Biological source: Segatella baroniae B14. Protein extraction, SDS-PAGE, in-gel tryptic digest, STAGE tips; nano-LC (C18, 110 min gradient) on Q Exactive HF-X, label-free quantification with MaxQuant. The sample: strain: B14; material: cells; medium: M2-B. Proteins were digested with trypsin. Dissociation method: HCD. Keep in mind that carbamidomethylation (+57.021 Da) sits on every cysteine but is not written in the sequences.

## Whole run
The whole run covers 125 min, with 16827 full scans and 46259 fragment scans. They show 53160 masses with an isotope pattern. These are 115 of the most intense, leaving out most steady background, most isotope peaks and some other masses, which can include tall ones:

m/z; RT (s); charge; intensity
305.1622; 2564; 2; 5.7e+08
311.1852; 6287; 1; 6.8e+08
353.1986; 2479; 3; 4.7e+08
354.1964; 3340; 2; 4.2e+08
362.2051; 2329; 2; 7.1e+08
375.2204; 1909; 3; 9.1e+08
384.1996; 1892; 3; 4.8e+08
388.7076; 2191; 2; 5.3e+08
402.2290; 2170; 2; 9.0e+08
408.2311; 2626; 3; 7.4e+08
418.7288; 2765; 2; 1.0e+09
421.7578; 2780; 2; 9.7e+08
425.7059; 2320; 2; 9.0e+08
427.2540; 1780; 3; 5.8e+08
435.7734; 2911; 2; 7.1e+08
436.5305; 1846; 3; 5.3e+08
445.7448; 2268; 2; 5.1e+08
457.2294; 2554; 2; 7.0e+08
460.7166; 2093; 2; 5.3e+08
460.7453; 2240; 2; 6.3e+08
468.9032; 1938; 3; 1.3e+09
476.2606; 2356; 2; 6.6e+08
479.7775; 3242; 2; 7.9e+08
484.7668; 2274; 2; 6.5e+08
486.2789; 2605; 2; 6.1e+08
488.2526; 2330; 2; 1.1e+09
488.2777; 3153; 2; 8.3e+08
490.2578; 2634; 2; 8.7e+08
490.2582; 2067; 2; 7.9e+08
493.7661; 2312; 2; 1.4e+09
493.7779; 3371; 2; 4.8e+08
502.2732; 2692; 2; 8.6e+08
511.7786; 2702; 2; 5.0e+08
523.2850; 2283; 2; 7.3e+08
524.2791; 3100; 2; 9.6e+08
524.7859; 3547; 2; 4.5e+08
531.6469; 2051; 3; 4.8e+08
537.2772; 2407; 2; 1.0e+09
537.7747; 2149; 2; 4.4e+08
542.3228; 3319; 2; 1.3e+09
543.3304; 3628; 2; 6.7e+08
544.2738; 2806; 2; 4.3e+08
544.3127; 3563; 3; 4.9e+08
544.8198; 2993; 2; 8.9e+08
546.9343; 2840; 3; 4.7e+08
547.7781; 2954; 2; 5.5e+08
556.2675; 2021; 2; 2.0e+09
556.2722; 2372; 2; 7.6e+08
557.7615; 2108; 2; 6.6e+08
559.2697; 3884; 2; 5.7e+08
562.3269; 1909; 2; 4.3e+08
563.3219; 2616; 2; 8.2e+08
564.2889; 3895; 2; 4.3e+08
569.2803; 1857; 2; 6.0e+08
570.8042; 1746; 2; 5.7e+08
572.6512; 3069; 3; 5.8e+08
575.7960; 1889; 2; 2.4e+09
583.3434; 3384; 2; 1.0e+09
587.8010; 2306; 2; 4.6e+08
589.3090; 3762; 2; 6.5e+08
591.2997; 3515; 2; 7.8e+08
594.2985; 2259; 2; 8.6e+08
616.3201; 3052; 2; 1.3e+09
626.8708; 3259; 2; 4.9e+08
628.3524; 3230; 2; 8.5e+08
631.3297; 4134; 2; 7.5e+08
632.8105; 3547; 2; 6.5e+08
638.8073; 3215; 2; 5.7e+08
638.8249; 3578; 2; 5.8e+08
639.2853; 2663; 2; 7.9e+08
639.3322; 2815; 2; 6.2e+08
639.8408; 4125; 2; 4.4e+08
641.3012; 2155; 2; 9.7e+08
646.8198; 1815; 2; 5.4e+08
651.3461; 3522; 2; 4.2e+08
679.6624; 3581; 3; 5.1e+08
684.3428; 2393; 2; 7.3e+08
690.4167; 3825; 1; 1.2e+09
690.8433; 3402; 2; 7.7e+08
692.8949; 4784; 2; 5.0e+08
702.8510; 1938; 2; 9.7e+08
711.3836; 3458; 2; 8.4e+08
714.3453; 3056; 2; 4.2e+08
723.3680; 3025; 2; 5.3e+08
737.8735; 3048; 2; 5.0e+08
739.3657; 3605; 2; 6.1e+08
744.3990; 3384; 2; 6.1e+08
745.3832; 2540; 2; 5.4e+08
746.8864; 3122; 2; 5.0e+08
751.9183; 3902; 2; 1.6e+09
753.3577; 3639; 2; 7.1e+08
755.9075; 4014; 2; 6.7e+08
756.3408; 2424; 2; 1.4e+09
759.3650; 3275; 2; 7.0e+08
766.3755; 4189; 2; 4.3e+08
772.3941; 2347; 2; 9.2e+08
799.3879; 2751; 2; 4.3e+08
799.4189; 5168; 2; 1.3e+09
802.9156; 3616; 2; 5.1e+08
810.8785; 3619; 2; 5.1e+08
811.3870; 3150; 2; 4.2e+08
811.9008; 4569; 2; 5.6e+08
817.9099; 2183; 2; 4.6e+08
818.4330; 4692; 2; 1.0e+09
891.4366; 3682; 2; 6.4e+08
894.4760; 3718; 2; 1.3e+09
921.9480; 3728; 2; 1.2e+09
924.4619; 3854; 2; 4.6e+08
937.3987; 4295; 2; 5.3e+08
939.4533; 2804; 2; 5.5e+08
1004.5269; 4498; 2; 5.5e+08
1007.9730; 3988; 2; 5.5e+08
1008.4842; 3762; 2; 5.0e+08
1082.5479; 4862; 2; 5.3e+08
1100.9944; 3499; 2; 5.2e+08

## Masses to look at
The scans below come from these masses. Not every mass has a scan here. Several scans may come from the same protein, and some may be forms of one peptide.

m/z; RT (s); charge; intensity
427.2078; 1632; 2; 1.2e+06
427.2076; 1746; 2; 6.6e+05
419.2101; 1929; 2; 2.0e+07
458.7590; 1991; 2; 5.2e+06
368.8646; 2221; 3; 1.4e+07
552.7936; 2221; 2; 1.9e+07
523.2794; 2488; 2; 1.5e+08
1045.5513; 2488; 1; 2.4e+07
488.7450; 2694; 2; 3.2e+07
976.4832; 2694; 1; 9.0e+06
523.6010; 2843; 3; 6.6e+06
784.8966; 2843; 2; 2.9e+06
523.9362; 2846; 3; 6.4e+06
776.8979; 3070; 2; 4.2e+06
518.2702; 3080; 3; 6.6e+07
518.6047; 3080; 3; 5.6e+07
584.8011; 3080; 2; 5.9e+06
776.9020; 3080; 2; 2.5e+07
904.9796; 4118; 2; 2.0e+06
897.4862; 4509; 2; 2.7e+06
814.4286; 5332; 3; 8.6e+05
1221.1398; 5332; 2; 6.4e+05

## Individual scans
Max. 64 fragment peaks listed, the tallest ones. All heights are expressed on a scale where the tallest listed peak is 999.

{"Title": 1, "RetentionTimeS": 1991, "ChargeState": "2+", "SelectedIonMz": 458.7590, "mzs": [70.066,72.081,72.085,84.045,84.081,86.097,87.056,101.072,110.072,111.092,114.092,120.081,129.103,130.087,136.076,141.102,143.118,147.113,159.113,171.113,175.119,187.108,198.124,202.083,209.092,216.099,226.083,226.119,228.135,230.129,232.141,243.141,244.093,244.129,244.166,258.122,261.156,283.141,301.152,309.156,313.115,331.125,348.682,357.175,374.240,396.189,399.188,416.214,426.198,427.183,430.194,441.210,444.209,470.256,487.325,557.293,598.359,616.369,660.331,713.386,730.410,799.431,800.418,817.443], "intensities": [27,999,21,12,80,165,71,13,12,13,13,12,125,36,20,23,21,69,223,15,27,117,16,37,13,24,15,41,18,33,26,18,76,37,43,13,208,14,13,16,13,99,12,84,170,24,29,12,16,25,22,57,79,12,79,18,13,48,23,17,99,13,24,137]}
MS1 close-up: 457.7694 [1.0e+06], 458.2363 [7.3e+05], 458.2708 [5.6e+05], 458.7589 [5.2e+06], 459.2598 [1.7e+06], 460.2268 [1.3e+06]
Candidates:
- VSNELLNK (prob. 65%)
- VSNEIINK (prob. 35%)
The I/L forms fit the peaks equally well.
Source protein: Putative nitroreductase family protein (PBR_1659, D8DVQ1, Segatella baroniae)
Assignments for the first candidate: 147.113 y1, 261.156 y2, 374.240 y3, 487.325 y4, 244.166 y4(2+), 616.369 y5, 730.410 y6, 817.443 y7, 187.108 b2, 301.152 b3, 430.194 b4, 129.103 y1-H2O, 130.087 y1-NH3, 244.129 y2-NH3, 598.359 y5-H2O, 713.386 y6-NH3, 799.431 y7-H2O, 800.418 y7-NH3, 283.141 b3-H2O, 159.113 a2, 202.083 int. SN, 216.099 int. NE-CO, 226.083 int. NE-H2O, 228.135 int. LN, 244.093 int. NE, 313.115 int. SNE-H2O, 331.125 int. SNE, 357.175 int. NEL, 444.209 int. SNEL, 72.081 Imm-V, 84.045 Imm-E-H2O, 84.081 Imm-K-NH3, 86.097 Imm-L/I, 87.056 Imm-N

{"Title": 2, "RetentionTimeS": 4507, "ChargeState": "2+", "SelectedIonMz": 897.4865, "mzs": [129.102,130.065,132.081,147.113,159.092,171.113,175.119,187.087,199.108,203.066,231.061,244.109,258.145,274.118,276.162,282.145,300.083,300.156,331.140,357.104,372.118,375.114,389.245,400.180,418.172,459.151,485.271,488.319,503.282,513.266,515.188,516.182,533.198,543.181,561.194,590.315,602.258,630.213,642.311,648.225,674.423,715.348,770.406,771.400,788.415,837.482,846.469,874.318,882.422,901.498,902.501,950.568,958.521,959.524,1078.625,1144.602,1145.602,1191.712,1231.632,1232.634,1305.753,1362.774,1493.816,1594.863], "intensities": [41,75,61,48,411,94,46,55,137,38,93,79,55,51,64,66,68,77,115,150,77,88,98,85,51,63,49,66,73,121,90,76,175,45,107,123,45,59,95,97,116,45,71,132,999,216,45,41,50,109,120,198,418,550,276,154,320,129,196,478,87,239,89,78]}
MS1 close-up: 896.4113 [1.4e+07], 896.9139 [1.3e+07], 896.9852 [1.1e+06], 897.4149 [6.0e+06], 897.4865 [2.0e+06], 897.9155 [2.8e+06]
Candidates:
- TPTMGNLQLYSVVITR at M+1 (prob. 99%)
Source protein: Putative nitroreductase family protein (PBR_1659, D8DVQ1, Segatella baroniae)
Assignments: 175.119 y1, 488.319 y4, 674.423 y6, 837.482 y7, 950.568 y8, 1078.625 y9, 1191.712 y10, 1305.753 y11, 1362.774 y12, 1493.816 y13, 1594.863 y14, 846.469 y15(2+), 199.108 b2, 300.156 b3, 602.258 b6, 715.348 b7, 282.145 b3-H2O, 171.113 a2

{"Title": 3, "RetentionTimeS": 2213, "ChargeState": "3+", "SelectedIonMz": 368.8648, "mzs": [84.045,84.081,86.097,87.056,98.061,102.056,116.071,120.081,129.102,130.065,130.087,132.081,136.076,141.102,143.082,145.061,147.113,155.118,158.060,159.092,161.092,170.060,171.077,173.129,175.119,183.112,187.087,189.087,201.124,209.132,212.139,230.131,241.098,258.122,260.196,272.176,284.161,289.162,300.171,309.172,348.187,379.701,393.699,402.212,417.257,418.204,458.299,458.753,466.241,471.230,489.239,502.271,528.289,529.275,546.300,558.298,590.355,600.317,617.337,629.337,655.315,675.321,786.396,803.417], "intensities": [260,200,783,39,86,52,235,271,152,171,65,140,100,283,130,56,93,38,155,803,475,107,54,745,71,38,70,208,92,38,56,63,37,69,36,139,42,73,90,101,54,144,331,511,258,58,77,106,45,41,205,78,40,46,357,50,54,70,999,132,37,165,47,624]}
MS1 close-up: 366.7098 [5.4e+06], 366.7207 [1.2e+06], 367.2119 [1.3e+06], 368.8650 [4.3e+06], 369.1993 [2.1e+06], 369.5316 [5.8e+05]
Candidates:
- TSIWAENRK (prob. 99%)
Source protein: Putative nitroreductase family protein (PBR_1659, D8DVQ1, Segatella baroniae)
Assignments: 147.113 y1, 417.257 y3, 209.132 y3(2+), 546.300 y4, 617.337 y5, 309.172 y5(2+), 803.417 y6, 402.212 y6(2+), 458.753 y7(2+), 502.271 y8(2+), 189.087 b2, 129.102 y1-H2O, 130.087 y1-NH3, 528.289 y4-H2O, 529.275 y4-NH3, 600.317 y5-NH3, 300.171 y5-H2O(2+), 786.396 y6-NH3, 393.699 y6-NH3(2+), 171.077 b2-H2O, 284.161 b3-H2O, 471.230 b8-NH3(2+), 161.092 a2, 173.129 int. SI-CO, 183.112 int. SI-H2O, 201.124 int. SI, 230.131 int. WA-CO, 258.122 int. WA, 84.045 Imm-E-H2O, 84.081 Imm-K-NH3, 86.097 Imm-L/I, 87.056 Imm-N, 102.056 Imm-E, 159.092 Imm-W

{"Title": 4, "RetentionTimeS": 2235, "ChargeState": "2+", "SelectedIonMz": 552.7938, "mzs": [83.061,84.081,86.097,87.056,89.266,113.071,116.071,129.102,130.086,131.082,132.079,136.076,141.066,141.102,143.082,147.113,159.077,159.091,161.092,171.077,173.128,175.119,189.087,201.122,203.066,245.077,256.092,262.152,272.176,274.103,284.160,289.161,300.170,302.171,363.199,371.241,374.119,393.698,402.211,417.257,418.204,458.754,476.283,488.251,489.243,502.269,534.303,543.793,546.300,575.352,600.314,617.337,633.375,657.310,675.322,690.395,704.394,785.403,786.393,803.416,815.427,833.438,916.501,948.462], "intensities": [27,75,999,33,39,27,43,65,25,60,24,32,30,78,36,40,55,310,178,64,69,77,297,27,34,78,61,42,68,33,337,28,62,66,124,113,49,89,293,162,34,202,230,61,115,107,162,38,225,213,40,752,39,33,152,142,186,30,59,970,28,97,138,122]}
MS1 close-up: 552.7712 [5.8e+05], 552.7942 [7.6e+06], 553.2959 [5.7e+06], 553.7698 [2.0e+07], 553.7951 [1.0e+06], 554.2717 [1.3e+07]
Same neutral mass as scan 3, at another charge and at about the same time. Recurring here: that scan's y1, y3, y4, y5, y6, y6(2+), y7(2+) and y8(2+).
Candidates:
- TSIWAENRK (prob. 99%)
Source protein: Putative nitroreductase family protein (PBR_1659, D8DVQ1, Segatella baroniae)
Assignments: 147.113 y1, 417.257 y3, 546.300 y4, 617.337 y5, 803.416 y6, 402.211 y6(2+), 916.501 y7, 458.754 y7(2+), 502.269 y8(2+), 189.087 b2, 302.171 b3, 488.251 b4, 129.102 y1-H2O, 130.086 y1-NH3, 600.314 y5-NH3, 300.170 y5-H2O(2+), 785.403 y6-H2O, 786.393 y6-NH3, 393.698 y6-NH3(2+), 171.077 b2-H2O, 284.160 b3-H2O, 161.092 a2, 543.793 parent-H2O(2+), 173.128 int. SI-CO, 201.122 int. SI, 84.081 Imm-K-NH3, 86.097 Imm-L/I, 87.056 Imm-N, 159.091 Imm-W
Another precursor seems to contribute: ASDEEVLTSR [z=2] - 159.077 b2, 175.119 y1, 262.152 y2, 274.103 b3, 363.199 y3, 476.283 y4, 575.352 y5, 704.394 y6, 833.438 y7, 948.462 y8

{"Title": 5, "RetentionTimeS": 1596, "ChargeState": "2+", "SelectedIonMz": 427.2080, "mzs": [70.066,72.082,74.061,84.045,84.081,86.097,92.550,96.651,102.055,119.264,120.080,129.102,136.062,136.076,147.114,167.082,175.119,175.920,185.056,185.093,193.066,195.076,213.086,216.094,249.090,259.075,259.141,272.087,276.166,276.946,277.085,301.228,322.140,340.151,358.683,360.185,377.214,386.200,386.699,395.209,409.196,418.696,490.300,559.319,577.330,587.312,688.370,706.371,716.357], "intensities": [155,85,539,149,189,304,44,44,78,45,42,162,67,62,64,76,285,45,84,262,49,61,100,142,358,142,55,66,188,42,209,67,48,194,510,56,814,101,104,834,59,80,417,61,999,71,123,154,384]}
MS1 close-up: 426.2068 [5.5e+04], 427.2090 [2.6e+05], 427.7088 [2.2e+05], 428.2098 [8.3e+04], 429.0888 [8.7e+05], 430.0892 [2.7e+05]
Candidates:
- M[Oxidation]ESITTR (prob. 99%)
Source protein: Putative nitroreductase family protein (PBR_1659, D8DVQ1, Segatella baroniae)
Assignments: 175.119 y1, 276.166 y2, 377.214 y3, 490.300 y4, 577.330 y5, 706.371 y6, 277.085 b2, 259.141 y2-NH3, 360.185 y3-NH3, 559.319 y5-H2O, 213.086 b2-CH4SO, 259.075 b2-H2O, 249.090 a2, 395.209 parent-CH4SO(2+), 418.696 parent-NH3(2+), 74.061 Imm-T, 84.045 Imm-E-H2O, 86.097 Imm-L/I, 102.055 Imm-E

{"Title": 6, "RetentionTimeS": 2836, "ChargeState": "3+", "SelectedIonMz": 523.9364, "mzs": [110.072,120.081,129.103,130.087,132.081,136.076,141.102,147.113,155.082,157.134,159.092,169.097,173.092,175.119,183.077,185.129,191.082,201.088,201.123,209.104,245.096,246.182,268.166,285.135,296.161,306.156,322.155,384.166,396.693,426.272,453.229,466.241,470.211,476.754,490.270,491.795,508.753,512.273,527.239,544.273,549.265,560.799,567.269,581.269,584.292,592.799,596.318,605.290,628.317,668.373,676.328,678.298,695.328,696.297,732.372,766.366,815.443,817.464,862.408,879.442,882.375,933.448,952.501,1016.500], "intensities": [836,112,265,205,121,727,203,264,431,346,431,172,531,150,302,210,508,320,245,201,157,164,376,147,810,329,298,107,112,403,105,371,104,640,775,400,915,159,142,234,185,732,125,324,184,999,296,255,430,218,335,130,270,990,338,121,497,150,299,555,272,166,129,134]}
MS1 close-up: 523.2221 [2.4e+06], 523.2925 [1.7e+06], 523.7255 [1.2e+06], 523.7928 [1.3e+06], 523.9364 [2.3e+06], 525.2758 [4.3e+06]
Candidates:
- EALAPAHFNQPM[Oxidation]VK at M+1 (prob. 95%)
Source protein: Putative nitroreductase family protein (PBR_1659, D8DVQ1, Segatella baroniae)
Assignments: 147.113 y1, 246.182 y2, 490.270 y4, 732.372 y6, 879.442 y7, 1016.500 y8, 508.753 y8(2+), 544.273 y9(2+), 592.799 y10(2+), 628.317 y11(2+), 201.088 b2, 129.103 y1-H2O, 130.087 y1-NH3, 426.272 y4-CH4SO, 668.373 y6-CH4SO, 815.443 y7-CH4SO, 862.408 y7-NH3, 952.501 y8-CH4SO, 476.754 y8-CH4SO(2+), 512.273 y9-CH4SO(2+), 560.799 y10-CH4SO(2+), 584.292 y10-NH3(2+), 596.318 y11-CH4SO(2+), 183.077 b2-H2O, 296.161 b3-H2O, 173.092 a2, 306.156 int. PAH, 453.229 int. PAHF, 527.239 int. HFNQ, 567.269 int. PAHFN, 695.328 int. PAHFNQ, 110.072 Imm-H, 120.081 Imm-F

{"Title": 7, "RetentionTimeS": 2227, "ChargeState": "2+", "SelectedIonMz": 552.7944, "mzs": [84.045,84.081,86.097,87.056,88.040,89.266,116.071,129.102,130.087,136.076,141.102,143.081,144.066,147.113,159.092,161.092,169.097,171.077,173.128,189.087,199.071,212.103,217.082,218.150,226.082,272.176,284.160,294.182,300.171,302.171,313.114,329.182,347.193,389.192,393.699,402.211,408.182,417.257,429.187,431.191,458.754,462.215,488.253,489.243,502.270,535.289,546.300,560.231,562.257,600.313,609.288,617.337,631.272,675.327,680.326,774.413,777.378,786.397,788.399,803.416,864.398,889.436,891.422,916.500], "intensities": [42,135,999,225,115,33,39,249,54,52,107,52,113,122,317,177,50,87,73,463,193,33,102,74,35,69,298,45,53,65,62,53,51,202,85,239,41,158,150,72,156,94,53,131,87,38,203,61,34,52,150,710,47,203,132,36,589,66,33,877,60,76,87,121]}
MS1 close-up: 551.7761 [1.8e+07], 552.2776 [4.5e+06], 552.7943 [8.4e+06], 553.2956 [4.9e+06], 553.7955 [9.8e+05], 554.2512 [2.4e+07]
The same precursor as scan 4 and at about the same time. Shared peaks include that scan's y3, y4, y5, y6, y6(2+), y7, y7(2+) and y8(2+).
Candidates:
- TSIWAENRK (prob. 99%)
Source protein: Putative nitroreductase family protein (PBR_1659, D8DVQ1, Segatella baroniae)
Assignments: 147.113 y1, 417.257 y3, 546.300 y4, 617.337 y5, 803.416 y6, 402.211 y6(2+), 916.500 y7, 458.754 y7(2+), 502.270 y8(2+), 189.087 b2, 302.171 b3, 488.253 b4, 129.102 y1-H2O, 130.087 y1-NH3, 600.313 y5-NH3, 786.397 y6-NH3, 393.699 y6-NH3(2+), 171.077 b2-H2O, 284.160 b3-H2O, 161.092 a2, 272.176 int. IW-CO, 300.171 int. IW, 84.045 Imm-E-H2O, 84.081 Imm-K-NH3, 86.097 Imm-L/I, 87.056 Imm-N, 159.092 Imm-W

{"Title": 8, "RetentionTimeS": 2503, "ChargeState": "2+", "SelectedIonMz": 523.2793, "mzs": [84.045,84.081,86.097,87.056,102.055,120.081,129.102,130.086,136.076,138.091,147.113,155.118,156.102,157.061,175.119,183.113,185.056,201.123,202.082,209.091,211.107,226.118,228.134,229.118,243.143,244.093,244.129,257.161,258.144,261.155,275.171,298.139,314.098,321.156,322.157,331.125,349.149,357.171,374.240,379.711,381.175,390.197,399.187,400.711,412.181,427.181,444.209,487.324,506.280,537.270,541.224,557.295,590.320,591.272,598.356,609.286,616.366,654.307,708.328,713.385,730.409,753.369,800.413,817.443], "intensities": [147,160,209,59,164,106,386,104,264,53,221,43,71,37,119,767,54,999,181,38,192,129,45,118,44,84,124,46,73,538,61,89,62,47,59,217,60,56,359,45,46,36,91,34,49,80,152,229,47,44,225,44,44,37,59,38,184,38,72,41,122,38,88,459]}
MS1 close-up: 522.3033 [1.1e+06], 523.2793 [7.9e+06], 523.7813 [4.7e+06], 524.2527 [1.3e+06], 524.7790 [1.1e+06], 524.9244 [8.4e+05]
Candidates:
- EVSNELLNK (prob. 99%)
Source protein: Putative nitroreductase family protein (PBR_1659, D8DVQ1, Segatella baroniae)
Assignments: 147.113 y1, 261.155 y2, 374.240 y3, 487.324 y4, 616.366 y5, 730.409 y6, 817.443 y7, 229.118 b2, 129.102 y1-H2O, 130.086 y1-NH3, 243.143 y2-H2O, 244.129 y2-NH3, 598.356 y5-H2O, 713.385 y6-NH3, 800.413 y7-NH3, 400.711 y7-NH3(2+), 211.107 b2-H2O, 298.139 b3-H2O, 412.181 b4-H2O, 541.224 b5-H2O, 654.307 b6-H2O, 102.055 a1, 201.123 a2, 202.082 int. SN, 228.134 int. LN, 244.093 int. NE, 331.125 int. SNE, 444.209 int. SNEL, 84.045 Imm-E-H2O, 84.081 Imm-K-NH3, 86.097 Imm-L/I, 87.056 Imm-N

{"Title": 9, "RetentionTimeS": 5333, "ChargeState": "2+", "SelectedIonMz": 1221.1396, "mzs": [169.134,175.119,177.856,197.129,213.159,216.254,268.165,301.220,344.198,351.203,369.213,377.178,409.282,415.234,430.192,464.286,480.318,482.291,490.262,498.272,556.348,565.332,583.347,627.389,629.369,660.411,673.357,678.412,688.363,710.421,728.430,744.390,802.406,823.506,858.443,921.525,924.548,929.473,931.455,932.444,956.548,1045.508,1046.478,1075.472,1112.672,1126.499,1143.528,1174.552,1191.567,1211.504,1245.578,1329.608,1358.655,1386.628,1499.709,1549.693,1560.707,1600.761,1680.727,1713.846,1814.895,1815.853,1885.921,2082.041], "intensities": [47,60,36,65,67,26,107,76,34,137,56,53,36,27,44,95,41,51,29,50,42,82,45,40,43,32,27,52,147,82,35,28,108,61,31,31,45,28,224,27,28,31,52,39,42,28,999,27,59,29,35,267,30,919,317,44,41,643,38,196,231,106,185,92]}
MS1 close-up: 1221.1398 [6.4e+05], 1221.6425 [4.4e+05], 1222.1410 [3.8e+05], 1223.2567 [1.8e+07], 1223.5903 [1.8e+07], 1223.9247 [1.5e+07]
Candidates:
- LVFPVATITLGWPDENPTLSDR (prob. 99%)
Source protein: Putative nitroreductase family protein (PBR_1659, D8DVQ1, Segatella baroniae)
Assignments: 175.119 y1, 377.178 y3, 490.262 y4, 688.363 y6, 802.406 y7, 931.455 y8, 1046.478 y9, 1143.528 y10, 1329.608 y11, 1386.628 y12, 1499.709 y13, 1600.761 y14, 1713.846 y15, 1814.895 y16, 1885.921 y17, 2082.041 y19, 213.159 b2, 556.348 b5, 627.389 b6, 728.430 b7, 1112.672 b11, 1126.499 y10-NH3, 710.421 b7-H2O, 823.506 b8-H2O, 924.548 b9-H2O, 169.134 int. PV-CO, 197.129 int. PV, 268.165 int. PVA, 344.198 int. VFP, 369.213 int. PVAT, 415.234 int. FPVA, 583.347 int. PVATIT

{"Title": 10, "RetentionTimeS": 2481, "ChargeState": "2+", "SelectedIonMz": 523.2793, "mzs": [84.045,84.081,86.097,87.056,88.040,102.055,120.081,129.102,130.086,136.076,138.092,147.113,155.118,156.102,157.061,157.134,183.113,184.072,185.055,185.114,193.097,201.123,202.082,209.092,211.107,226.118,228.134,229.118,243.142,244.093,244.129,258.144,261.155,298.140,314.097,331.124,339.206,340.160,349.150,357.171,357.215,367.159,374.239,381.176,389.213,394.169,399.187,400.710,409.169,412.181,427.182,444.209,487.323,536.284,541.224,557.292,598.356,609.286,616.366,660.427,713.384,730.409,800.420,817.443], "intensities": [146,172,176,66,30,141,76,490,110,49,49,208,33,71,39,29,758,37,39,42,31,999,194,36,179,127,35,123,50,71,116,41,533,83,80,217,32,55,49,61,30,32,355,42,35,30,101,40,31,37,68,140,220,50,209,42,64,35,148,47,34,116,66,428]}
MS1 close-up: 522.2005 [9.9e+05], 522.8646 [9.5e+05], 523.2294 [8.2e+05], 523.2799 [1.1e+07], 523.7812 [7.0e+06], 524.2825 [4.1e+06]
The same precursor as scan 8 and at about the same time. Recurring here: scan 8's b2, y1, y2, y3, y4, y5, y6 and y7.
Candidates:
- EVSNELLNK (prob. 99%)
Source protein: Putative nitroreductase family protein (PBR_1659, D8DVQ1, Segatella baroniae)
Assignments: 147.113 y1, 261.155 y2, 374.239 y3, 487.323 y4, 616.366 y5, 730.409 y6, 817.443 y7, 229.118 b2, 129.102 y1-H2O, 130.086 y1-NH3, 244.129 y2-NH3, 357.215 y3-NH3, 598.356 y5-H2O, 713.384 y6-NH3, 800.420 y7-NH3, 400.710 y7-NH3(2+), 211.107 b2-H2O, 298.140 b3-H2O, 412.181 b4-H2O, 541.224 b5-H2O, 102.055 a1, 201.123 a2, 184.072 int. SN-H2O, 202.082 int. SN, 228.134 int. LN, 244.093 int. NE, 331.124 int. SNE, 444.209 int. SNEL, 84.045 Imm-E-H2O, 84.081 Imm-K-NH3, 86.097 Imm-L/I, 87.056 Imm-N

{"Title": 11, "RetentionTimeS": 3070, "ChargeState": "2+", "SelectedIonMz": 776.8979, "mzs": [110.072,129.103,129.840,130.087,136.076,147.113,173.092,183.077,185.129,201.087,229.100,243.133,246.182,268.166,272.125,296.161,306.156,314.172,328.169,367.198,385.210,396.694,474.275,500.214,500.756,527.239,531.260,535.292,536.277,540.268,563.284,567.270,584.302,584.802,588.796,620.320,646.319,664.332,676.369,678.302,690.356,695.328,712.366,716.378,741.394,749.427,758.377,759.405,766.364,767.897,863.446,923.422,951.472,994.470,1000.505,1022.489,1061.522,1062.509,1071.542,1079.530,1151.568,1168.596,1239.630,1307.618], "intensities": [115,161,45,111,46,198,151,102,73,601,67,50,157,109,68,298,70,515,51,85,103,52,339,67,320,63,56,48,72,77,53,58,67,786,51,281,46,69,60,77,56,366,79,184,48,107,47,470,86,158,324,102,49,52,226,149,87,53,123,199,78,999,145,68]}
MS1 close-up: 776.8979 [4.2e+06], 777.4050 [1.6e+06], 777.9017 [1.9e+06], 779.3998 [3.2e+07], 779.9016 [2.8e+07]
Candidates:
- EALAPAHFNQPMVK (prob. 99%)
Source protein: Putative nitroreductase family protein (PBR_1659, D8DVQ1, Segatella baroniae)
Assignments: 147.113 y1, 246.182 y2, 474.275 y4, 716.378 y6, 863.446 y7, 1000.505 y8, 500.756 y8(2+), 1071.542 y9, 536.277 y9(2+), 1168.596 y10, 584.802 y10(2+), 1239.630 y11, 620.320 y11(2+), 201.087 b2, 314.172 b3, 385.210 b4, 690.356 b7, 951.472 b9, 1079.530 b10, 540.268 b10(2+), 588.796 b11(2+), 1307.618 b12, 129.103 y1-H2O, 130.087 y1-NH3, 1151.568 y10-NH3, 183.077 b2-H2O, 296.161 b3-H2O, 367.198 b4-H2O, 535.292 b6-H2O, 1061.522 b10-H2O, 1062.509 b10-NH3, 531.260 b10-H2O(2+), 173.092 a2, 767.897 parent-H2O(2+), 185.129 int. AL, 229.100 int. PM, 306.156 int. PAH, 328.169 int. PMV, 527.239 int. HFNQ, 567.270 int. PAHFN, 695.328 int. PAHFNQ, 110.072 Imm-H

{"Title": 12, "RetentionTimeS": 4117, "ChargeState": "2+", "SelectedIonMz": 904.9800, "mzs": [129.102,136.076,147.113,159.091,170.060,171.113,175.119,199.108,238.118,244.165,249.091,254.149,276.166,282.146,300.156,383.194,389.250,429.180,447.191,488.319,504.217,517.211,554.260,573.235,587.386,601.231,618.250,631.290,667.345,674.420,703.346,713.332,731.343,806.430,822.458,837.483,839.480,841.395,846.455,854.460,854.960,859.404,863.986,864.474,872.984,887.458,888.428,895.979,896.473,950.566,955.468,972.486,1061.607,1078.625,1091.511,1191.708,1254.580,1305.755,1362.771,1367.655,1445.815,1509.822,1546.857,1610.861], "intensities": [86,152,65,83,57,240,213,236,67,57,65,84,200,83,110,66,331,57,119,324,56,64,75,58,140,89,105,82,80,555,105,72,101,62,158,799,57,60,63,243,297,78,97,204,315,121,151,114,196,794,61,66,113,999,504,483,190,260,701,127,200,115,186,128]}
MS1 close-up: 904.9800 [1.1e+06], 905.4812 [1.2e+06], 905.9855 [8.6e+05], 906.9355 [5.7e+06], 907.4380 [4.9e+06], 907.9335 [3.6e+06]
Candidates:
- TPTM[Oxidation]GNLQLYSVVITR (prob. 99%)
Source protein: Putative nitroreductase family protein (PBR_1659, D8DVQ1, Segatella baroniae)
Assignments: 175.119 y1, 276.166 y2, 389.250 y3, 488.319 y4, 587.386 y5, 674.420 y6, 837.483 y7, 950.566 y8, 1078.625 y9, 1191.708 y10, 1305.755 y11, 1362.771 y12, 1509.822 y13, 1610.861 y14, 854.460 y15(2+), 199.108 b2, 300.156 b3, 447.191 b4, 504.217 b5, 618.250 b6, 731.343 b7, 859.404 b8, 972.486 b9, 1061.607 y9-NH3, 1445.815 y13-CH4SO, 1546.857 y14-CH4SO, 822.458 y15-CH4SO(2+), 282.146 b3-H2O, 383.194 b4-CH4SO, 429.180 b4-H2O, 554.260 b6-CH4SO, 601.231 b6-NH3, 667.345 b7-CH4SO, 713.332 b7-H2O, 841.395 b8-H2O, 171.113 a2, 703.346 a7, 872.984 parent-CH4SO(2+), 895.979 parent-H2O(2+), 896.473 parent-NH3(2+), 249.091 int. TM[Oxidation], 517.211 int. PTM[Oxidation]GN, 136.076 Imm-Y, 854.960 y15(2+)+i

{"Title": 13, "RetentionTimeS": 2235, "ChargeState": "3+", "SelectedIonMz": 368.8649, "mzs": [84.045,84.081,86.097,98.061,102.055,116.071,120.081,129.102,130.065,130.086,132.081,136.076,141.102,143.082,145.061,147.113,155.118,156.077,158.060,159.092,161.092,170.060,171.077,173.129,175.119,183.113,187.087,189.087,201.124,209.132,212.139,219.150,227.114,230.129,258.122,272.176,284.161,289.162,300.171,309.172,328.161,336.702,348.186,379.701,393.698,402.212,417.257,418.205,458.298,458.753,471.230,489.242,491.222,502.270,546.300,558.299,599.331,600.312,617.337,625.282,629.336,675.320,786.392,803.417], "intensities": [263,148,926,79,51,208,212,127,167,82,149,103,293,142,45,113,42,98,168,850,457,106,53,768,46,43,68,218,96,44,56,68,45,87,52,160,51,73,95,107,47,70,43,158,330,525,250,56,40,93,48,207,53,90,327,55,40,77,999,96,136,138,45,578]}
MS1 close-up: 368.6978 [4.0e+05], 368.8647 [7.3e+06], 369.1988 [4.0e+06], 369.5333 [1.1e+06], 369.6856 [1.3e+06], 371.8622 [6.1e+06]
Same neutral mass as scan 4, in a different charge state and at about the same time. Shared peaks include that scan's y1, y3, y4, y5, y6, y6(2+), y7(2+) and y8(2+).
Candidates:
- TSIWAENRK (prob. 99%)
Source protein: Putative nitroreductase family protein (PBR_1659, D8DVQ1, Segatella baroniae)
Assignments: 147.113 y1, 417.257 y3, 209.132 y3(2+), 546.300 y4, 617.337 y5, 309.172 y5(2+), 803.417 y6, 402.212 y6(2+), 458.753 y7(2+), 502.270 y8(2+), 189.087 b2, 129.102 y1-H2O, 130.086 y1-NH3, 599.331 y5-H2O, 600.312 y5-NH3, 786.392 y6-NH3, 393.698 y6-NH3(2+), 171.077 b2-H2O, 284.161 b3-H2O, 471.230 b8-NH3(2+), 161.092 a2, 173.129 int. SI-CO, 183.113 int. SI-H2O, 201.124 int. SI, 230.129 int. WA-CO, 258.122 int. WA, 272.176 int. IW-CO, 300.171 int. IW, 84.045 Imm-E-H2O, 84.081 Imm-K-NH3, 86.097 Imm-L/I, 102.055 Imm-E, 159.092 Imm-W

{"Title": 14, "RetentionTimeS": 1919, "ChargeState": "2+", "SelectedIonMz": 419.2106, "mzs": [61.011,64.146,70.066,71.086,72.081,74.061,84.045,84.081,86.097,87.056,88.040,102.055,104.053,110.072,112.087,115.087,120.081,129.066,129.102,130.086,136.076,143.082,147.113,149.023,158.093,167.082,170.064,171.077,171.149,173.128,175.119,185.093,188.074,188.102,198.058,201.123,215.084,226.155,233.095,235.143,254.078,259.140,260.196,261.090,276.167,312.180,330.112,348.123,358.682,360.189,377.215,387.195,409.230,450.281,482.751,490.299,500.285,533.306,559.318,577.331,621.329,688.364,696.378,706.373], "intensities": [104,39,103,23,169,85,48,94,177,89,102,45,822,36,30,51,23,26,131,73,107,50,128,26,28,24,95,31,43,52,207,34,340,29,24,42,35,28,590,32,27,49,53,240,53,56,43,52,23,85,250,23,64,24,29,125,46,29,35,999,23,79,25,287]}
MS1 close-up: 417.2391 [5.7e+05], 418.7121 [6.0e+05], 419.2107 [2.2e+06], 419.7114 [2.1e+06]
Relative to scan 5, the neutral mass is about 15.99 Da lighter. Shared peaks include that scan's y1, y2, y3, y4, y5 and y6. Shifted by that mass: scan 5's b2 to 261.090.
Candidates:
- MESITTR (prob. 99%)
Source protein: Putative nitroreductase family protein (PBR_1659, D8DVQ1, Segatella baroniae)
Assignments: 175.119 y1, 276.167 y2, 377.215 y3, 490.299 y4, 577.331 y5, 706.373 y6, 261.090 b2, 348.123 b3, 158.093 y1-NH3, 259.140 y2-NH3, 360.189 y3-NH3, 559.318 y5-H2O, 688.364 y6-H2O, 330.112 b3-H2O, 233.095 a2, 173.128 int. SI-CO, 201.123 int. SI, 74.061 Imm-T, 84.045 Imm-E-H2O, 86.097 Imm-L/I, 102.055 Imm-E, 104.053 Imm-M, 112.087 Imm-R-NH3

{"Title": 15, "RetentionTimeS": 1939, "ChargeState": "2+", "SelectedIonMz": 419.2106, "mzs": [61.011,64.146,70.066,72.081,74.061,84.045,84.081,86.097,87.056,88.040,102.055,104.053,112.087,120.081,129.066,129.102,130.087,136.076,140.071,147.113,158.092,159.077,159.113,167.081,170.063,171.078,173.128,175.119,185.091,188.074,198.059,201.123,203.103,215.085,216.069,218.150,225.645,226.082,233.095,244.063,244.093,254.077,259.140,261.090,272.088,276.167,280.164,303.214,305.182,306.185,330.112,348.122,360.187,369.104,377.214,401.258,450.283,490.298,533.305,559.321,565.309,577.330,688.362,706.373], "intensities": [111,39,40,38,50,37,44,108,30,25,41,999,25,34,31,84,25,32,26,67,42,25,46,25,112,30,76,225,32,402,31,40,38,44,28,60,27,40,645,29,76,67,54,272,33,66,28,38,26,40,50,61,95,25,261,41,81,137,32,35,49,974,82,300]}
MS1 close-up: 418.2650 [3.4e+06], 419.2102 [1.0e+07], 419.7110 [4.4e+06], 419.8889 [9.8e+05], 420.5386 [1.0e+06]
The same precursor as scan 14 and at about the same time. Shared peaks include that scan's b2, b3, y1, y2, y3, y4, y5 and y6.
Candidates:
- MESITTR (prob. 99%)
Source protein: Putative nitroreductase family protein (PBR_1659, D8DVQ1, Segatella baroniae)
Assignments: 175.119 y1, 276.167 y2, 377.214 y3, 490.298 y4, 577.330 y5, 706.373 y6, 261.090 b2, 348.122 b3, 158.092 y1-NH3, 259.140 y2-NH3, 360.187 y3-NH3, 559.321 y5-H2O, 280.164 y5-H2O(2+), 688.362 y6-H2O, 330.112 b3-H2O, 233.095 a2, 173.128 int. SI-CO, 185.091 int. TT-H2O, 201.123 int. SI, 203.103 int. TT, 74.061 Imm-T, 84.045 Imm-E-H2O, 86.097 Imm-L/I, 102.055 Imm-E, 104.053 Imm-M, 112.087 Imm-R-NH3

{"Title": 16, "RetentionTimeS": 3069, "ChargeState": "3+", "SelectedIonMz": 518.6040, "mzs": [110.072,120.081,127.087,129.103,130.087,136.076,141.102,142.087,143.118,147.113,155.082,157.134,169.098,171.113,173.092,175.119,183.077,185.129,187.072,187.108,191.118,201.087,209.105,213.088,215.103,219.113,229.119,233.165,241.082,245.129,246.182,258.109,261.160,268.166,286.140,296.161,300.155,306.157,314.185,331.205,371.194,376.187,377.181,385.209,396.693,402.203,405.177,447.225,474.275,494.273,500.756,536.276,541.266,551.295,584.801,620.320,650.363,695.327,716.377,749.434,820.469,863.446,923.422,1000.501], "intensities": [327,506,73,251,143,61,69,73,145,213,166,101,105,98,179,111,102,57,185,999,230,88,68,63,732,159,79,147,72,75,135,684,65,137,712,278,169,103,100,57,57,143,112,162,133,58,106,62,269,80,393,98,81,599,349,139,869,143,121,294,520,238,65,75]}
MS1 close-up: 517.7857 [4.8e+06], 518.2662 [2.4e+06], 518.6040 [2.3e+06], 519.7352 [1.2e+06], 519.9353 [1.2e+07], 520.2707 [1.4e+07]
Candidates:
- EALAPAHFNQPMVK at M+1 (prob. 99%)
Source protein: Putative nitroreductase family protein (PBR_1659, D8DVQ1, Segatella baroniae)
Assignments: 147.113 y1, 246.182 y2, 474.275 y4, 716.377 y6, 863.446 y7, 1000.501 y8, 500.756 y8(2+), 536.276 y9(2+), 584.801 y10(2+), 620.320 y11(2+), 201.087 b2, 385.209 b4, 129.103 y1-H2O, 130.087 y1-NH3, 183.077 b2-H2O, 296.161 b3-H2O, 173.092 a2, 306.157 int. PAH, 695.327 int. PAHFNQ, 110.072 Imm-H, 120.081 Imm-F

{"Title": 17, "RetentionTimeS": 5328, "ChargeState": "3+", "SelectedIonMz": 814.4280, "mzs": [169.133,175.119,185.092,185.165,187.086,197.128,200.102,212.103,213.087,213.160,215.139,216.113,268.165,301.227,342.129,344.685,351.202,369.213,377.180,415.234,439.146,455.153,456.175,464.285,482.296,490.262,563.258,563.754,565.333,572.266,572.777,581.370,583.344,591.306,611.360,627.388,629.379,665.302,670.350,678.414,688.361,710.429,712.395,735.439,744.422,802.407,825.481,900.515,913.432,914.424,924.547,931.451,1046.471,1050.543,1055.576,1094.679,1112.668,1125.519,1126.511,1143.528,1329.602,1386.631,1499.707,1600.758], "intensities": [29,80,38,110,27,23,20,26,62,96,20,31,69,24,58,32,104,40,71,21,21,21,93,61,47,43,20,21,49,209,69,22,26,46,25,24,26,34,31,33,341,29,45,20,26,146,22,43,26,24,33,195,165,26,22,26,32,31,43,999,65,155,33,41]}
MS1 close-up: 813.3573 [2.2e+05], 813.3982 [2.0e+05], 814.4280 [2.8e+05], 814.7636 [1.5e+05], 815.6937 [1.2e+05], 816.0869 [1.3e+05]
Same neutral mass as scan 9, in a different charge state and at about the same time. The peaks in common include scan 9's y7, y8, y9, y10, y11, y12, y13 and y14.
Candidates:
- LVFPVATITLGWPDENPTLSDR (prob. 99%)
Source protein: Putative nitroreductase family protein (PBR_1659, D8DVQ1, Segatella baroniae)
Assignments: 175.119 y1, 377.180 y3, 490.262 y4, 591.306 y5, 688.361 y6, 344.685 y6(2+), 802.407 y7, 931.451 y8, 1046.471 y9, 1143.528 y10, 572.266 y10(2+), 1329.602 y11, 665.302 y11(2+), 1386.631 y12, 1499.707 y13, 1600.758 y14, 213.160 b2, 627.388 b6, 1112.668 b11, 670.350 y6-H2O, 913.432 y8-H2O, 914.424 y8-NH3, 1125.519 y10-H2O, 1126.511 y10-NH3, 563.258 y10-H2O(2+), 563.754 y10-NH3(2+), 710.429 b7-H2O, 924.547 b9-H2O, 185.165 a2, 169.133 int. PV-CO, 185.092 int. PD-CO, 197.128 int. PV, 212.103 int. NP, 213.087 int. PD, 215.139 int. TI, 268.165 int. PVA, 342.129 int. PDE, 369.213 int. PVAT, 415.234 int. FPVA, 456.175 int. PDEN, 482.296 int. PVATI, 583.344 int. PVATIT

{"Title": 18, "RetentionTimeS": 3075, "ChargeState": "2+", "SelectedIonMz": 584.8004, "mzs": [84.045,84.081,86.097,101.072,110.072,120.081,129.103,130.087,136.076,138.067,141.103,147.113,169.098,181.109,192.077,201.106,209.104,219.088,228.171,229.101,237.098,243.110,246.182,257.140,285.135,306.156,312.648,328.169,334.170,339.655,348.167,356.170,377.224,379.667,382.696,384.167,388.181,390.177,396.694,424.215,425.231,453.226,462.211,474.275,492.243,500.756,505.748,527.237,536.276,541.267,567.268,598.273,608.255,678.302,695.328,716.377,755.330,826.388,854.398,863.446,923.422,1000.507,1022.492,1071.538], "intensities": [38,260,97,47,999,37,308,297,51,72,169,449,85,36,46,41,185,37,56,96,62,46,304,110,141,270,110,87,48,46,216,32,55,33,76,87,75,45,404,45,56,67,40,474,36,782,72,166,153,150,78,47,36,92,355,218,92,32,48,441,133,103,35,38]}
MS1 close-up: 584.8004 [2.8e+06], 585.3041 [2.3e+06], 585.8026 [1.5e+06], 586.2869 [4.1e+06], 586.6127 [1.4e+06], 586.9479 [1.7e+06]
Relative to scan 11, the neutral mass is about 384.20 Da lighter. Shared peaks include scan 11's y2, y4, y6, y7, y8, y8(2+), y9 and y9(2+). Shifted by that mass, divided by the ion's charge: scan 11's b7 to 306.156 (b3 here), b9 to 567.268 (b5 here), b10 to 695.328 (b6 here), b10(2+) to 348.167 (b6(2+) here), b11(2+) to 396.694 (b7(2+) here).
Candidates:
- PAHFNQPMVK (prob. 99%)
Source protein: Putative nitroreductase family protein (PBR_1659, D8DVQ1, Segatella baroniae)
Assignments: 147.113 y1, 246.182 y2, 377.224 y3, 474.275 y4, 716.377 y6, 863.446 y7, 1000.507 y8, 500.756 y8(2+), 1071.538 y9, 536.276 y9(2+), 169.098 b2, 306.156 b3, 453.226 b4, 567.268 b5, 695.328 b6, 348.167 b6(2+), 396.694 b7(2+), 923.422 b8, 462.211 b8(2+), 1022.492 b9, 129.103 y1-H2O, 130.087 y1-NH3, 228.171 y2-H2O, 492.243 y8-NH3(2+), 678.302 b6-NH3, 339.655 b6-NH3(2+), 388.181 b7-NH3(2+), 141.103 a2, 425.231 a4, 181.109 int. AH-CO, 201.106 int. PM-CO, 209.104 int. AH, 229.101 int. PM, 243.110 int. NQ, 257.140 int. HF-CO, 285.135 int. HF, 328.169 int. PMV, 356.170 int. AHF, 390.177 int. FNQ, 527.237 int. HFNQ, 84.045 Imm-Q-NH3, 84.081 Imm-K-NH3, 101.072 Imm-Q, 110.072 Imm-H, 120.081 Imm-F

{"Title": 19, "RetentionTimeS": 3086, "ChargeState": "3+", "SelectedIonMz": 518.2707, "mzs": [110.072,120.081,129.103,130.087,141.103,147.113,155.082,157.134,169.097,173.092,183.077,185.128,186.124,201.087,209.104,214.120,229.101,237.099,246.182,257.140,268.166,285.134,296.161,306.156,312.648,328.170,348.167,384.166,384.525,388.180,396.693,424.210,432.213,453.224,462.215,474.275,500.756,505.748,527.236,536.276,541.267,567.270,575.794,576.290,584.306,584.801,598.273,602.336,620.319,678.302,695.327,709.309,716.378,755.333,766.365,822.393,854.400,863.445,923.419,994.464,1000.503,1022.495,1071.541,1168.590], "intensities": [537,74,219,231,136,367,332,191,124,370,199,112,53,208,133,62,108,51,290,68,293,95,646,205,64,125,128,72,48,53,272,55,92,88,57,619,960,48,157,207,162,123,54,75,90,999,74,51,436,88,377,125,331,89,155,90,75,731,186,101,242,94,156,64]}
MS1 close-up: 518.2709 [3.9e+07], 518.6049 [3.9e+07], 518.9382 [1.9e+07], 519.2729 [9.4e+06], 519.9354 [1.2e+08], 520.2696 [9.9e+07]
Same neutral mass as scan 11, in a different charge state and at about the same time. The peaks in common include that scan's y7, y8, y8(2+), y9, y9(2+), y10, y10(2+) and y11(2+).
Candidates:
- EALAPAHFNQPMVK (prob. 99%)
Source protein: Putative nitroreductase family protein (PBR_1659, D8DVQ1, Segatella baroniae)
Assignments: 147.113 y1, 246.182 y2, 474.275 y4, 602.336 y5, 716.378 y6, 863.445 y7, 1000.503 y8, 500.756 y8(2+), 1071.541 y9, 536.276 y9(2+), 1168.590 y10, 584.801 y10(2+), 620.319 y11(2+), 201.087 b2, 129.103 y1-H2O, 130.087 y1-NH3, 576.290 y10-NH3(2+), 183.077 b2-H2O, 296.161 b3-H2O, 173.092 a2, 141.103 int. AP-CO, 157.134 int. AL-CO, 169.097 int. AP, 185.128 int. AL, 209.104 int. AH, 229.101 int. PM, 257.140 int. HF-CO, 285.134 int. HF, 306.156 int. PAH, 328.170 int. PMV, 453.224 int. PAHF, 527.236 int. HFNQ, 567.270 int. PAHFN, 695.327 int. PAHFNQ, 110.072 Imm-H, 120.081 Imm-F

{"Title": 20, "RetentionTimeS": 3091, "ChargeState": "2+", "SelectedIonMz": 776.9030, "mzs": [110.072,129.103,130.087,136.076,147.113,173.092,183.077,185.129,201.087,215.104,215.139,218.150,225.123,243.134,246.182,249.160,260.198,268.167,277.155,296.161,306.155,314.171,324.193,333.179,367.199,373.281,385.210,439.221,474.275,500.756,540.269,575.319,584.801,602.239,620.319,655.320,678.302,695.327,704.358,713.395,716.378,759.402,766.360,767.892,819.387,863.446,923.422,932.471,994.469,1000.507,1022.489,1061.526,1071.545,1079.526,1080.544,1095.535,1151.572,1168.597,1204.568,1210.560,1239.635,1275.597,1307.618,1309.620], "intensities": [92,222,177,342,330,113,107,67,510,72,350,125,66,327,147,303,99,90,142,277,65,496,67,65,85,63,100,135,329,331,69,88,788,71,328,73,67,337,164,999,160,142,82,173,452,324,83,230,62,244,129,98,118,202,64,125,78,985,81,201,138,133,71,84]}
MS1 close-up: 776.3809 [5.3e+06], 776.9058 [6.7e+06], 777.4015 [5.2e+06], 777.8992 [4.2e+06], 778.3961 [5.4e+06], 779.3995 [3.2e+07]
The same neutral mass as scan 19, at another charge and at about the same time. Shared peaks include scan 19's y6, y7, y8, y8(2+), y9, y10, y10(2+) and y11(2+).
Candidates:
- EALAPAHFNQPMVK (prob. 99%)
Source protein: Putative nitroreductase family protein (PBR_1659, D8DVQ1, Segatella baroniae)
Assignments: 147.113 y1, 246.182 y2, 474.275 y4, 716.378 y6, 863.446 y7, 1000.507 y8, 500.756 y8(2+), 1071.545 y9, 1168.597 y10, 584.801 y10(2+), 1239.635 y11, 620.319 y11(2+), 201.087 b2, 314.171 b3, 385.210 b4, 1079.526 b10, 540.269 b10(2+), 1307.618 b12, 129.103 y1-H2O, 130.087 y1-NH3, 1151.572 y10-NH3, 183.077 b2-H2O, 296.161 b3-H2O, 367.199 b4-H2O, 1061.526 b10-H2O, 173.092 a2, 767.892 parent-H2O(2+), 185.129 int. AL, 306.155 int. PAH, 695.327 int. PAHFNQ, 110.072 Imm-H

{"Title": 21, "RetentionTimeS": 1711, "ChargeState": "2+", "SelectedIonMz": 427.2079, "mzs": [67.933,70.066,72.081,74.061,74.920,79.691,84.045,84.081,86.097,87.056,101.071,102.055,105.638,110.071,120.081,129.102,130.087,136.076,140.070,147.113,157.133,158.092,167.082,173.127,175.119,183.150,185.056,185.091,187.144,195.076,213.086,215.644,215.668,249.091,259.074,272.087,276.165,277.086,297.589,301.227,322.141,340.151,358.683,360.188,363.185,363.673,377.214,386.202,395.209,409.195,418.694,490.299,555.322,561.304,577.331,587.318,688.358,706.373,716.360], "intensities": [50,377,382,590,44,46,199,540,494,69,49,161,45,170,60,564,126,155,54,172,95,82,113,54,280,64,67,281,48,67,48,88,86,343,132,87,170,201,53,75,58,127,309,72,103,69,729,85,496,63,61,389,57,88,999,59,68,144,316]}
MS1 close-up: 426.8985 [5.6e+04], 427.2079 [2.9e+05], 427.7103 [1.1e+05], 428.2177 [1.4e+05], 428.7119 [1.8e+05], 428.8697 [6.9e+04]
Same precursor as scan 5, but 2 min later. Recurring here: that scan's b2, y1, y2, y3, y4, y5 and y6.
Candidates:
- M[Oxidation]ESITTR (prob. 99%)
Source protein: Putative nitroreductase family protein (PBR_1659, D8DVQ1, Segatella baroniae)
Assignments: 175.119 y1, 276.165 y2, 377.214 y3, 490.299 y4, 577.331 y5, 706.373 y6, 277.086 b2, 158.092 y1-NH3, 360.188 y3-NH3, 688.358 y6-H2O, 213.086 b2-CH4SO, 259.074 b2-H2O, 249.091 a2, 395.209 parent-CH4SO(2+), 418.694 parent-NH3(2+), 74.061 Imm-T, 84.045 Imm-E-H2O, 86.097 Imm-L/I, 102.055 Imm-E

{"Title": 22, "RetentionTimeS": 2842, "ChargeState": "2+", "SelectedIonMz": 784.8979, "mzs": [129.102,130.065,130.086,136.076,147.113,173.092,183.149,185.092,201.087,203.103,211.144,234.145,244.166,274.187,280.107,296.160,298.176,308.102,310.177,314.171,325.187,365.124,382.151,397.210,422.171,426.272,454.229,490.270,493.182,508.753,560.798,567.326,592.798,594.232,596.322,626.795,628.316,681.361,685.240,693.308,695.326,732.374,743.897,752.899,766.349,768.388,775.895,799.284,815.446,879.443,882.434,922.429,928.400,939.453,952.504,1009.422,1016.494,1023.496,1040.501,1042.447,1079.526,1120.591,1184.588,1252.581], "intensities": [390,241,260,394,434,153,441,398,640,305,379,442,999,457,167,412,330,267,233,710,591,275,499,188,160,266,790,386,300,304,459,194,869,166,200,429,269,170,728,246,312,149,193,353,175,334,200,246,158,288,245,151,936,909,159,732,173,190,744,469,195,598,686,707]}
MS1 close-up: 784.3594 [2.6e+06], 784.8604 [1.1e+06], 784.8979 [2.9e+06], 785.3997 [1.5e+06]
Against scan 20, the neutral mass is about 15.99 Da heavier. Shared peaks include that scan's b2, b3, b10 and y1. Moved by the same mass, divided by the ion's charge: that scan's y4 to 490.270, y6 to 732.374, y7 to 879.443, y8 to 1016.494, y8(2+) to 508.753.
Candidates:
- EALAPAHFNQPM[Oxidation]VK (prob. 99%)
Source protein: Putative nitroreductase family protein (PBR_1659, D8DVQ1, Segatella baroniae)
Assignments: 147.113 y1, 490.270 y4, 732.374 y6, 879.443 y7, 1016.494 y8, 508.753 y8(2+), 1184.588 y10, 592.798 y10(2+), 628.316 y11(2+), 201.087 b2, 314.171 b3, 1079.526 b10, 129.102 y1-H2O, 130.086 y1-NH3, 426.272 y4-CH4SO, 815.446 y7-CH4SO, 952.504 y8-CH4SO, 1120.591 y10-CH4SO, 560.798 y10-CH4SO(2+), 296.160 b3-H2O, 173.092 a2, 752.899 parent-CH4SO(2+), 775.895 parent-H2O(2+), 695.326 int. PAHFNQ

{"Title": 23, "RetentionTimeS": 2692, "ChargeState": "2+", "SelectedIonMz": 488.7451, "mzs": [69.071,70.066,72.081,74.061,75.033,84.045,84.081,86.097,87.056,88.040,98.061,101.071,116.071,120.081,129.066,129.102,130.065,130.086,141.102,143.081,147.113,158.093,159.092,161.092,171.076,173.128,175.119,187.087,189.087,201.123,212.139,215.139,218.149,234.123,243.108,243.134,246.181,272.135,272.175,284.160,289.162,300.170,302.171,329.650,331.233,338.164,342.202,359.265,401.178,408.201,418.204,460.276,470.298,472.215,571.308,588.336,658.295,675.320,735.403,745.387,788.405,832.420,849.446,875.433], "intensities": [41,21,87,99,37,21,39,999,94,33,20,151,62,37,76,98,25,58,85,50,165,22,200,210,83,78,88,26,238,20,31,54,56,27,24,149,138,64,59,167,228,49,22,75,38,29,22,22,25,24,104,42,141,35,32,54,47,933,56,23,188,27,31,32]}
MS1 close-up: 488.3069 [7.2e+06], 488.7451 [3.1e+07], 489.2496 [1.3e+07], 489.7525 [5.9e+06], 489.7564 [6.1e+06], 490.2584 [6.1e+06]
Relative to scan 3, this peptide measures about 128.10 Da lighter. Shared peaks include scan 3's b2. Moved by the same mass, divided by the ion's charge: scan 3's y3 to 289.162 (y2 here), y4 to 418.204 (y3 here), y6 to 675.320 (y5 here), y6(2+) to 338.164 (y5(2+) here).
Candidates:
- TSIWAENR (prob. 99%)
Source protein: Putative nitroreductase family protein (PBR_1659, D8DVQ1, Segatella baroniae)
Assignments: 175.119 y1, 289.162 y2, 418.204 y3, 675.320 y5, 338.164 y5(2+), 788.405 y6, 875.433 y7, 189.087 b2, 302.171 b3, 158.093 y1-NH3, 272.135 y2-NH3, 401.178 y3-NH3, 472.215 y4-NH3, 658.295 y5-NH3, 329.650 y5-NH3(2+), 171.076 b2-H2O, 284.160 b3-H2O, 74.061 a1, 161.092 a2, 173.128 int. SI-CO, 201.123 int. SI, 272.175 int. IW-CO, 300.170 int. IW, 84.045 Imm-E-H2O, 86.097 Imm-L/I, 87.056 Imm-N, 159.092 Imm-W
Another precursor seems to contribute: GANFQELAK [z=2] - 129.066 b2, 147.113 y1, 218.149 y2, 243.108 b3, 331.233 y3, 460.276 y4, 588.336 y5, 735.403 y6, 849.446 y7

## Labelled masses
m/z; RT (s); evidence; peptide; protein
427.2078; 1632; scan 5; M[Oxidation]ESITTR; Putative nitroreductase family protein (D8DVQ1)
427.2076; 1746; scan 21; M[Oxidation]ESITTR; Putative nitroreductase family protein (D8DVQ1)
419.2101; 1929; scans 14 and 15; MESITTR; Putative nitroreductase family protein (D8DVQ1)
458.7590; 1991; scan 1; VSNELLNK (I or L uncertain); Putative nitroreductase family protein (D8DVQ1)
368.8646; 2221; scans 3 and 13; TSIWAENRK; Putative nitroreductase family protein (D8DVQ1)
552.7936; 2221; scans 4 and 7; TSIWAENRK; Putative nitroreductase family protein (D8DVQ1)
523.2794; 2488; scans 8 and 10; EVSNELLNK; Putative nitroreductase family protein (D8DVQ1)
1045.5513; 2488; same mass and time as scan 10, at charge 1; EVSNELLNK; Putative nitroreductase family protein (D8DVQ1)
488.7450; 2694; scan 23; TSIWAENR; Putative nitroreductase family protein (D8DVQ1)
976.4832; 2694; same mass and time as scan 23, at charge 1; TSIWAENR; Putative nitroreductase family protein (D8DVQ1)
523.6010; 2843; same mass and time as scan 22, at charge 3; EALAPAHFNQPM[Oxidation]VK; Putative nitroreductase family protein (D8DVQ1)
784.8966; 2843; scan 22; EALAPAHFNQPM[Oxidation]VK; Putative nitroreductase family protein (D8DVQ1)
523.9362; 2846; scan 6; EALAPAHFNQPM[Oxidation]VK at M+1; Putative nitroreductase family protein (D8DVQ1)
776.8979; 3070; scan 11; EALAPAHFNQPMVK; Putative nitroreductase family protein (D8DVQ1)
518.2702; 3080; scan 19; EALAPAHFNQPMVK; Putative nitroreductase family protein (D8DVQ1)
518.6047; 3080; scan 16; EALAPAHFNQPMVK at M+1; Putative nitroreductase family protein (D8DVQ1)
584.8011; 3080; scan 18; PAHFNQPMVK; Putative nitroreductase family protein (D8DVQ1)
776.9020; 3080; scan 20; EALAPAHFNQPMVK; Putative nitroreductase family protein (D8DVQ1)
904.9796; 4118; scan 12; TPTM[Oxidation]GNLQLYSVVITR; Putative nitroreductase family protein (D8DVQ1)
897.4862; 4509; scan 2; TPTMGNLQLYSVVITR at M+1; Putative nitroreductase family protein (D8DVQ1)
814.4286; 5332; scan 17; LVFPVATITLGWPDENPTLSDR; Putative nitroreductase family protein (D8DVQ1)
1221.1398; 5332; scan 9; LVFPVATITLGWPDENPTLSDR; Putative nitroreductase family protein (D8DVQ1)

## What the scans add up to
- Scans 1, 2, 3, 4, 5, 6, 7, 8, 9, 10, 11, 12, 13, 14, 15, 16, 17, 18, 19, 20, 21, 22 and 23: 9 peptides of Putative nitroreductase family protein (PBR_1659, D8DVQ1, Segatella baroniae). These scans cover residues 1-7, 17-25, 33-48, 54-67, 82-90 and 148-169 of its 246 residues.